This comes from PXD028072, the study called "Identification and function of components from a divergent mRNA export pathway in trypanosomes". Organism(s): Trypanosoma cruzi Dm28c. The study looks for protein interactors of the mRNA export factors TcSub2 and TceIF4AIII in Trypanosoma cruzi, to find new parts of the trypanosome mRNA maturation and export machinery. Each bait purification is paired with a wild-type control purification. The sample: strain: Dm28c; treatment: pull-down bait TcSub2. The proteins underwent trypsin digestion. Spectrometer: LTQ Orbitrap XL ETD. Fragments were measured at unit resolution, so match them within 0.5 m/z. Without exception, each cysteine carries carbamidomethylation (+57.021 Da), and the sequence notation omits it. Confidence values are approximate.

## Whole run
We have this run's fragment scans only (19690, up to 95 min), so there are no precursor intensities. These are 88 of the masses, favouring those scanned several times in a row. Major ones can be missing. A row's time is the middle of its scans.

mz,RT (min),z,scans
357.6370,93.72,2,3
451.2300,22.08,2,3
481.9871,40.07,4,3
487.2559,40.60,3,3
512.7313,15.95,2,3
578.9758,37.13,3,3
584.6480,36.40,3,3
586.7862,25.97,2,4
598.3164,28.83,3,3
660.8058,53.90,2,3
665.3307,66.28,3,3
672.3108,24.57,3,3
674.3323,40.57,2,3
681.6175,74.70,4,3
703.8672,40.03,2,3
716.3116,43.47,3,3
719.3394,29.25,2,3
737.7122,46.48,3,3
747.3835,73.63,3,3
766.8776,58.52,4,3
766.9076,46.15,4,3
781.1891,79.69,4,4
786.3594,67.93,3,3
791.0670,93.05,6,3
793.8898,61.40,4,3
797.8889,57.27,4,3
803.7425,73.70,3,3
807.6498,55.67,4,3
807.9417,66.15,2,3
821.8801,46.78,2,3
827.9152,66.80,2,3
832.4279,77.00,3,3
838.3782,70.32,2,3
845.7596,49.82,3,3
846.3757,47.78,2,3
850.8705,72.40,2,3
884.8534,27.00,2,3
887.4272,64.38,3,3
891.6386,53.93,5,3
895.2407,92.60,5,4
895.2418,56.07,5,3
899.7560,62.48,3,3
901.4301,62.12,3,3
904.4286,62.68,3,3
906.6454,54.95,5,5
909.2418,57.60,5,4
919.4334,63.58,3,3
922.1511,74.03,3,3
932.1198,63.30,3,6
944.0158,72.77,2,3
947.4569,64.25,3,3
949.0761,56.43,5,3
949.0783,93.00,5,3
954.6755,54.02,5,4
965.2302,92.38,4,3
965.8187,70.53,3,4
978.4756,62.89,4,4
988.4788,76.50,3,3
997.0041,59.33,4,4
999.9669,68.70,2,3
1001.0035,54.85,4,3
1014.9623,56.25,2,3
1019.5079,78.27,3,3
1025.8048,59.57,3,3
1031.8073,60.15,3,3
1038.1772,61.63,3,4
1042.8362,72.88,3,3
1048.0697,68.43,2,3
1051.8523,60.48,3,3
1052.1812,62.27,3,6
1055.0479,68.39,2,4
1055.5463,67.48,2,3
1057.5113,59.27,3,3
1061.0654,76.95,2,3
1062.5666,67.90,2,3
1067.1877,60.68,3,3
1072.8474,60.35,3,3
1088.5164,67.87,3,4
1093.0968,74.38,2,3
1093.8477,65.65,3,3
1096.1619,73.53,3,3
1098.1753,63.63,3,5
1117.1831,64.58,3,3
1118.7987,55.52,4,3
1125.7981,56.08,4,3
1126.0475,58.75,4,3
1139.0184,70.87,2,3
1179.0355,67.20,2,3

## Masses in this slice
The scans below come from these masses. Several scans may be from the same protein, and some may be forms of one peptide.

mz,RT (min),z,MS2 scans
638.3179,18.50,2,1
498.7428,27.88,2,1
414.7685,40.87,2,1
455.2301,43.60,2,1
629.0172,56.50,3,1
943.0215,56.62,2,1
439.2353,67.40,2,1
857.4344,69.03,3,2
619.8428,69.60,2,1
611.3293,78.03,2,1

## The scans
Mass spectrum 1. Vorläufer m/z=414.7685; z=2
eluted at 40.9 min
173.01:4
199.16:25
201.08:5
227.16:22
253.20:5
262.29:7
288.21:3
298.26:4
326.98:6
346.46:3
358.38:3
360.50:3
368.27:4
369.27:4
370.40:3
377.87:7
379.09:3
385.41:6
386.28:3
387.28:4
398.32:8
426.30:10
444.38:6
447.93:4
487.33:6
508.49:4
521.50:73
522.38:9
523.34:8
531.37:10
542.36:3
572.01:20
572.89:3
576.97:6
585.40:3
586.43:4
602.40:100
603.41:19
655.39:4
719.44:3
Assignment: LIASGLVR, probability 98%
From: COP9 signalosome complex subunit 12 (TCDM_04771, V5BKA5)
Explained peaks:
173.01:4 ?
199.16:25 a2
201.08:5 ?
227.16:22 b2
253.20:5 ?
262.29:7 ?
288.21:3 ?
298.26:4 b3
326.98:6 ?
346.46:3 ?
358.38:3 ?
360.50:3 ?
368.27:4 ?
369.27:4 y3-18
370.40:3 ?
377.87:7 ?
379.09:3 ?
385.41:6 b4
386.28:3 ?
387.28:4 y3
398.32:8 ?
426.30:10 y4-18
444.38:6 y4
447.93:4 ?
487.33:6 ?
508.49:4 ?
521.50:73 ?
522.38:9 ?
523.34:8 ?
531.37:10 y5
542.36:3 ?
572.01:20 ?
572.89:3 ?
576.97:6 ?
585.40:3 y6-17
586.43:4 ?
602.40:100 y6
603.41:19 y6 iso1
655.39:4 ?
719.44:3 ?

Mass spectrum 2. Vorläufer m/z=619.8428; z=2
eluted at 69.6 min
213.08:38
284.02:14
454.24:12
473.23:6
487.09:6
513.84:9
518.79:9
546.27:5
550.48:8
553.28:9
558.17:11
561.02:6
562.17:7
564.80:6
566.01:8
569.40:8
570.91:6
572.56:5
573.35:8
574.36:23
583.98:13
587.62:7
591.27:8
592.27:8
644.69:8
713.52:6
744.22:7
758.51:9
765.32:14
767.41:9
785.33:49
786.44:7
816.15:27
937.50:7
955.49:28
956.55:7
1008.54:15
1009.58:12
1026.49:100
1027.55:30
Assignment: QTPFPTLGIAPP, probability 99%
From: COP9 signalosome complex subunit 12 (TCDM_04771, V5BKA5)
Explained peaks:
213.08:38 y2
284.02:14 y3
454.24:12 y5
473.23:6 ?
487.09:6 ?
513.84:9 ?
518.79:9 ?
546.27:5 ?
550.48:8 ?
553.28:9 b5-18
558.17:11 ?
561.02:6 ?
562.17:7 ?
564.80:6 ?
566.01:8 ?
569.40:8 ?
570.91:6 ?
572.56:5 ?
573.35:8 ?
574.36:23 ?
583.98:13 ?
587.62:7 ?
591.27:8 ?
592.27:8 ?
644.69:8 ?
713.52:6 ?
744.22:7 ?
758.51:9 ?
765.32:14 y8
767.41:9 b7-18
785.33:49 b7
786.44:7 b7 iso1
816.15:27 ?
937.50:7 b9-18
955.49:28 b9
956.55:7 b9 iso1
1008.54:15 b10-18
1009.58:12 ?
1026.49:100 b10
1027.55:30 b10 iso1

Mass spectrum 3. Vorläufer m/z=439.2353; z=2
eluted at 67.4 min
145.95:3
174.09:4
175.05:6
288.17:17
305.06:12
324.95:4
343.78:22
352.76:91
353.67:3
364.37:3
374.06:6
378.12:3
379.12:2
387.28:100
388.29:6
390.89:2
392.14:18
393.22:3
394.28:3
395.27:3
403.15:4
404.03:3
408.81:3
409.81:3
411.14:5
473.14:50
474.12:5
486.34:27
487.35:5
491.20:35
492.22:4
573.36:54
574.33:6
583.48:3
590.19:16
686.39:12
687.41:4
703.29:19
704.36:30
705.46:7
Assignment: (+42.01)-MMSVVLR, probability 99%
From: RRM domain-containing protein (TCDM_04393, V5BL51)
Explained peaks:
145.95:3 a1
174.09:4 b1
175.05:6 y1
288.17:17 y2
305.06:12 b2
324.95:4 ?
343.78:22 y6-18(2+)
352.76:91 y6(2+)
353.67:3 ?
364.37:3 ?
374.06:6 b3-18
378.12:3 ?
379.12:2 ?
387.28:100 y3
388.29:6 y3 iso1
390.89:2 ?
392.14:18 b3
393.22:3 b3 iso1
394.28:3 ?
395.27:3 ?
403.15:4 ?
404.03:3 ?
408.81:3 ?
409.81:3 ?
411.14:5 ?
473.14:50 b4-18
474.12:5 b4-18 iso1
486.34:27 y4
487.35:5 y4 iso1
491.20:35 b4
492.22:4 b4 iso1
573.36:54 y5
574.33:6 y5 iso1
583.48:3 ?
590.19:16 b5
686.39:12 y6-18
687.41:4 ?
703.29:19 b6
704.36:30 y6
705.46:7 y6 iso1

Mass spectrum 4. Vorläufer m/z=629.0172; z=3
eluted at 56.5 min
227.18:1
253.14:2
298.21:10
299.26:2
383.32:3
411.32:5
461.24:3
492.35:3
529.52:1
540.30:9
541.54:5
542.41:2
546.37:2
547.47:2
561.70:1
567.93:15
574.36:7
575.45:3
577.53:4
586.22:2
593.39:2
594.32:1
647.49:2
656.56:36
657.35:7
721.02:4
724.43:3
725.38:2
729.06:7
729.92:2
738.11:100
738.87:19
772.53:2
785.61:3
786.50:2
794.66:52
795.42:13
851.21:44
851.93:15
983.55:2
Assignment: ALLIYGTAVSTAIAPHMR, probability 99%
From: RRM domain-containing protein (TCDM_04393, V5BL51)
Explained peaks:
227.18:1 ?
253.14:2 ?
298.21:10 b3
299.26:2 ?
383.32:3 a4
411.32:5 b4
461.24:3 ?
492.35:3 ?
529.52:1 ?
540.30:9 y4
541.54:5 ?
542.41:2 ?
546.37:2 ?
547.47:2 ?
561.70:1 ?
567.93:15 y16(3+)
574.36:7 b5
575.45:3 b5 iso1
577.53:4 y11(2+)
586.22:2 ?
593.39:2 ?
594.32:1 ?
647.49:2 y13-18(2+)
656.56:36 y13(2+)
657.35:7 ?
721.02:4 ?
724.43:3 y6
725.38:2 y6 iso1
729.06:7 y14-18(2+)
729.92:2 ?
738.11:100 y14(2+)
738.87:19 ?
772.53:2 ?
785.61:3 ?
786.50:2 ?
794.66:52 y15(2+)
795.42:13 y7
851.21:44 y16(2+)
851.93:15 ?
983.55:2 y9

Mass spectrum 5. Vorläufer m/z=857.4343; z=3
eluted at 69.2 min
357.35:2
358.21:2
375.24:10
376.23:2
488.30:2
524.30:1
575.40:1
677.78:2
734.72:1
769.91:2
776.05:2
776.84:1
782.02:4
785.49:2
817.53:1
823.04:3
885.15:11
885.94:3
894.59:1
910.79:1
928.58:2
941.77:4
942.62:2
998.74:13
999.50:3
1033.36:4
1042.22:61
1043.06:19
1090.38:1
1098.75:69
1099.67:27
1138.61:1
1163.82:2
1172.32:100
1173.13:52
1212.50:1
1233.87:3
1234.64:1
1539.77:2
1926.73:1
Assignment: NLFISNLTEAITDEDIKEEFTK, probability 99%
From: a variant or close relative of RRM domain-containing protein (TCDM_04393, V5BL51)
Explained peaks:
357.35:2 ?
358.21:2 ?
375.24:10 b3
376.23:2 b3 iso1
488.30:2 b4
524.30:1 y4
575.40:1 ?
677.78:2 y11(2+)
734.72:1 ?
769.91:2 y13(2+)
776.05:2 ?
776.84:1 ?
782.02:4 ?
785.49:2 ?
817.53:1 ?
823.04:3 ?
885.15:11 y15(2+)
885.94:3 ?
894.59:1 ?
910.79:1 ?
928.58:2 ?
941.77:4 y16(2+)
942.62:2 ?
998.74:13 y17(2+)
999.50:3 ?
1033.36:4 ?
1042.22:61 y18(2+)
1043.06:19 ?
1090.38:1 ?
1098.75:69 y19(2+)
1099.67:27 ?
1138.61:1 ?
1163.82:2 ?
1172.32:100 y20(2+)
1173.13:52 ?
1212.50:1 ?
1233.87:3 ?
1234.64:1 ?
1539.77:2 ?
1926.73:1 ?

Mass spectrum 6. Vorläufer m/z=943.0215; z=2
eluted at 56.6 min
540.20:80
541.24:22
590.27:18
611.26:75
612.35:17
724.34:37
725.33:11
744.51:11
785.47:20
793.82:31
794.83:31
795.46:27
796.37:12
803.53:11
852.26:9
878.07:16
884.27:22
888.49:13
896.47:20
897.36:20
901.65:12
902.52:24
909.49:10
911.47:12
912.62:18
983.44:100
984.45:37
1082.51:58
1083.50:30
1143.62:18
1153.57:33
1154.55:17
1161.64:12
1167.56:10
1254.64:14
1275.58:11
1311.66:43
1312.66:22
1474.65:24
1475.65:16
The same neutral mass as scan 4, in a different charge state and at about the same time. Shared peaks include scan 4's y4, y6, y7, y9 and y15(2+).
Assignment: ALLIYGTAVSTAIAPHMR, probability 99%
From: RRM domain-containing protein (TCDM_04393, V5BL51)
Explained peaks:
540.20:80 y4
541.24:22 y4 iso1
590.27:18 ?
611.26:75 y5
612.35:17 y5 iso1
724.34:37 y6
725.33:11 y6 iso1
744.51:11 ?
785.47:20 b8-18 or y15-18(2+)
793.82:31 ?
794.83:31 y15(2+)
795.46:27 y7
796.37:12 y7 iso1
803.53:11 b8
852.26:9 ?
878.07:16 ?
884.27:22 ?
888.49:13 ?
896.47:20 y8
897.36:20 ?
901.65:12 ?
902.52:24 b9
909.49:10 ?
911.47:12 ?
912.62:18 ?
983.44:100 y9
984.45:37 y9 iso1
1082.51:58 y10
1083.50:30 y10 iso1
1143.62:18 b12-18
1153.57:33 y11
1154.55:17 y11 iso1
1161.64:12 b12
1167.56:10 ?
1254.64:14 y12
1275.58:11 ?
1311.66:43 y13
1312.66:22 y13 iso1
1474.65:24 y14
1475.65:16 y14 iso1

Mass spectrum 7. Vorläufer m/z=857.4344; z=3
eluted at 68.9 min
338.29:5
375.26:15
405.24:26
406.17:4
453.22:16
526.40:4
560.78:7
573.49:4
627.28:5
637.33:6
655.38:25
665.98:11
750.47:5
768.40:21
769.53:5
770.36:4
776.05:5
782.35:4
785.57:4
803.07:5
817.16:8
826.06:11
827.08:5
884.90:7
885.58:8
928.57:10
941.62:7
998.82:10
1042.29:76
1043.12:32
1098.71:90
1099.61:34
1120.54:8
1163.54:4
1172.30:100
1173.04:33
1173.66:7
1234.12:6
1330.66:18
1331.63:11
The same precursor as scan 5 and at about the same time. Recurring here: that scan's b3, y15(2+), y16(2+), y17(2+), y18(2+), y19(2+) and y20(2+).
Assignment: NLFISNLTEAITDEDIKEEFTK, probability 90%
From: a variant or close relative of RRM domain-containing protein (TCDM_04393, V5BL51)
Explained peaks:
338.29:5 ?
375.26:15 b3
405.24:26 ?
406.17:4 ?
453.22:16 ?
526.40:4 ?
560.78:7 ?
573.49:4 ?
627.28:5 y10(2+)
637.33:6 ?
655.38:25 ?
665.98:11 y17(3+)
750.47:5 ?
768.40:21 ?
769.53:5 ?
770.36:4 ?
776.05:5 ?
782.35:4 ?
785.57:4 b7-17
803.07:5 ?
817.16:8 ?
826.06:11 ?
827.08:5 ?
884.90:7 y15(2+)
885.58:8 ?
928.57:10 ?
941.62:7 y16(2+)
998.82:10 y17(2+)
1042.29:76 y18(2+)
1043.12:32 ?
1098.71:90 y19(2+)
1099.61:34 ?
1120.54:8 y9-18
1163.54:4 ?
1172.30:100 y20(2+)
1173.04:33 ?
1173.66:7 ?
1234.12:6 ?
1330.66:18 ?
1331.63:11 ?

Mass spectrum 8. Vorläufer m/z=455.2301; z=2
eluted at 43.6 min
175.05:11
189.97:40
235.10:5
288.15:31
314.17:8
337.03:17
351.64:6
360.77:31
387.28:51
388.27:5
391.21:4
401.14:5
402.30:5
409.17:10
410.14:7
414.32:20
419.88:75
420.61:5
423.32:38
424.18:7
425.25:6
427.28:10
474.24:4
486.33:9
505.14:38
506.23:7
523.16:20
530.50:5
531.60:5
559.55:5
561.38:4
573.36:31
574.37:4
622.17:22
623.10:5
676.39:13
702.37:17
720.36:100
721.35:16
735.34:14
Against scan 3, the neutral mass is about 31.99 Da heavier. Recurring here: that scan's y1, y2, y3, y4 and y5. Shifted by that mass: that scan's b2 to 337.03, b4 to 523.16, b5 to 622.17, b6 to 735.34.
Assignment: (+42.01)-M(+15.99)M(+15.99)SVVLR, probability 99%
From: RRM domain-containing protein (TCDM_04393, V5BL51)
Explained peaks:
175.05:11 y1
189.97:40 b1
235.10:5 ?
288.15:31 y2
314.17:8 ?
337.03:17 b2
351.64:6 ?
360.77:31 y6(2+)
387.28:51 y3
388.27:5 y3 iso1
391.21:4 ?
401.14:5 ?
402.30:5 ?
409.17:10 ?
410.14:7 ?
414.32:20 ?
419.88:75 ?
420.61:5 ?
423.32:38 ?
424.18:7 ?
425.25:6 ?
427.28:10 ?
474.24:4 ?
486.33:9 y4
505.14:38 b4-18
506.23:7 b4-18 iso1
523.16:20 b4
530.50:5 ?
531.60:5 ?
559.55:5 ?
561.38:4 ?
573.36:31 y5
574.37:4 y5 iso1
622.17:22 b5
623.10:5 b5 iso1
676.39:13 ?
702.37:17 y6-18
720.36:100 y6
721.35:16 y6 iso1
735.34:14 b6

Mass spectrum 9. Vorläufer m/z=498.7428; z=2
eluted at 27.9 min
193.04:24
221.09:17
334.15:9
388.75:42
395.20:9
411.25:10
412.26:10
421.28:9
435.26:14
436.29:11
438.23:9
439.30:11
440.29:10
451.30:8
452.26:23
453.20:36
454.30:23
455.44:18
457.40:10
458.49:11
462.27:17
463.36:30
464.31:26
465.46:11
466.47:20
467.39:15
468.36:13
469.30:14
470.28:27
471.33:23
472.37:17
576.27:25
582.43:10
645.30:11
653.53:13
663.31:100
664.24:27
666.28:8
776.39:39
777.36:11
Assignment: GYISYEHK, probability 80%
From: COP9 signalosome complex subunit 12 (TCDM_04771, V5BKA5), if the peptide is right
Explained peaks:
193.04:24 a2
221.09:17 b2
334.15:9 b3
388.75:42 y6(2+)
395.20:9 y3-18
411.25:10 ?
412.26:10 ?
421.28:9 b4
435.26:14 ?
436.29:11 ?
438.23:9 ?
439.30:11 ?
440.29:10 ?
451.30:8 ?
452.26:23 ?
453.20:36 ?
454.30:23 ?
455.44:18 ?
457.40:10 ?
458.49:11 ?
462.27:17 ?
463.36:30 ?
464.31:26 ?
465.46:11 ?
466.47:20 ?
467.39:15 ?
468.36:13 ?
469.30:14 ?
470.28:27 y7(2+)
471.33:23 ?
472.37:17 ?
576.27:25 y4
582.43:10 ?
645.30:11 y5-18
653.53:13 ?
663.31:100 y5
664.24:27 y5 iso1
666.28:8 ?
776.39:39 y6
777.36:11 y6 iso1

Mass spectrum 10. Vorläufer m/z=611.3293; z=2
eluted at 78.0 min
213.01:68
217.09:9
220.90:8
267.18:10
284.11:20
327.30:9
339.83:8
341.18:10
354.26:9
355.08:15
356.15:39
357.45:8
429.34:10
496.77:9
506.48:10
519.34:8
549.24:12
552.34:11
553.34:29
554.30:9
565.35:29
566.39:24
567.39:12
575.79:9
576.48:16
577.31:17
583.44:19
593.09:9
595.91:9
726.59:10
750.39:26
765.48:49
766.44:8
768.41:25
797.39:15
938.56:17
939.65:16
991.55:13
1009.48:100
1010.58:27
Against scan 2, this peptide measures about 17.03 Da lighter. Shared peaks include that scan's y3 and y8. Moved by the same mass: scan 2's b7 to 768.41, b9 to 938.56.
Assignment: (-17.03)-QTPFPTLGIAPP, probability 99%
From: COP9 signalosome complex subunit 12 (TCDM_04771, V5BKA5)
Explained peaks:
213.01:68 y2 or b2
217.09:9 ?
220.90:8 ?
267.18:10 ?
284.11:20 y3
327.30:9 ?
339.83:8 ?
341.18:10 ?
354.26:9 ?
355.08:15 ?
356.15:39 ?
357.45:8 ?
429.34:10 ?
496.77:9 ?
506.48:10 ?
519.34:8 ?
549.24:12 ?
552.34:11 ?
553.34:29 ?
554.30:9 ?
565.35:29 ?
566.39:24 ?
567.39:12 ?
575.79:9 ?
576.48:16 ?
577.31:17 ?
583.44:19 ?
593.09:9 ?
595.91:9 ?
726.59:10 ?
750.39:26 b7-18
765.48:49 y8
766.44:8 y8 iso1
768.41:25 b7
797.39:15 ?
938.56:17 b9
939.65:16 ?
991.55:13 b10-18 or y10-18
1009.48:100 y10
1010.58:27 y10 iso1

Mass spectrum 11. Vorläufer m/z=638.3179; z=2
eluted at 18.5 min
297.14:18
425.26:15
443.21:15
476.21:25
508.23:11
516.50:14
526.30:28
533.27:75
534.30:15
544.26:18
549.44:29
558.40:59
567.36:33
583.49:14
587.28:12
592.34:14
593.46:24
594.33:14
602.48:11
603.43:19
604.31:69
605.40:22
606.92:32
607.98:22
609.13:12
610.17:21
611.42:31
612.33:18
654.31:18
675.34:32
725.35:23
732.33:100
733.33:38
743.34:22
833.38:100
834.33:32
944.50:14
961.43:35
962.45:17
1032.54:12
Assignment: AATAQTGAAGSNQK, probability 99%
From: COP9 signalosome complex subunit 12 (TCDM_04771, V5BKA5)
Explained peaks:
297.14:18 b4-18
425.26:15 b5-18
443.21:15 b5
476.21:25 y4
508.23:11 ?
516.50:14 ?
526.30:28 b6-18
533.27:75 y5
534.30:15 y5 iso1
544.26:18 b6
549.44:29 ?
558.40:59 ?
567.36:33 y12(2+)
583.49:14 ?
587.28:12 y6-17
592.34:14 ?
593.46:24 ?
594.33:14 ?
602.48:11 ?
603.43:19 ?
604.31:69 y6
605.40:22 y6 iso1
606.92:32 ?
607.98:22 ?
609.13:12 ?
610.17:21 ?
611.42:31 ?
612.33:18 ?
654.31:18 b8-18
675.34:32 y7
725.35:23 b9-18
732.33:100 y8
733.33:38 y8 iso1
743.34:22 b9
833.38:100 y9
834.33:32 y9 iso1
944.50:14 ?
961.43:35 y10
962.45:17 y10 iso1
1032.54:12 y11

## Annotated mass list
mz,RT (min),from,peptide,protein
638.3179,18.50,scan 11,AATAQTGAAGSNQK,COP9 signalosome complex subunit 12 (V5BKA5)
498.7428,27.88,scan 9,GYISYEHK (uncertain),"COP9 signalosome complex subunit 12 (V5BKA5), if the peptide is right"
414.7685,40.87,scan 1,LIASGLVR,COP9 signalosome complex subunit 12 (V5BKA5)
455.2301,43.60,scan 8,(+42.01)-M(+15.99)M(+15.99)SVVLR,RRM domain-containing protein (V5BL51)
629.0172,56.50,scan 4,ALLIYGTAVSTAIAPHMR,RRM domain-containing protein (V5BL51)
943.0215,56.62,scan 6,ALLIYGTAVSTAIAPHMR,RRM domain-containing protein (V5BL51)
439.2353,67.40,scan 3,(+42.01)-MMSVVLR,RRM domain-containing protein (V5BL51)
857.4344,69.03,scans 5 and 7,NLFISNLTEAITDEDIKEEFTK,a variant or close relative of RRM domain-containing protein (V5BL51)
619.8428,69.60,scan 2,QTPFPTLGIAPP,COP9 signalosome complex subunit 12 (V5BKA5)
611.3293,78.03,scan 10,(-17.03)-QTPFPTLGIAPP,COP9 signalosome complex subunit 12 (V5BKA5)

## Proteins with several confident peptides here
- Scans 1, 2, 10 and 11: 3 peptides of COP9 signalosome complex subunit 12 (TCDM_04771, V5BKA5). These scans cover residues 459-472, 501-508 and 523-534 of its 534 residues. Scan 9 may belong here too.
- Scans 3, 4, 5, 6, 7 and 8: 3 peptides of RRM domain-containing protein (TCDM_04393, V5BL51) or of its close relatives.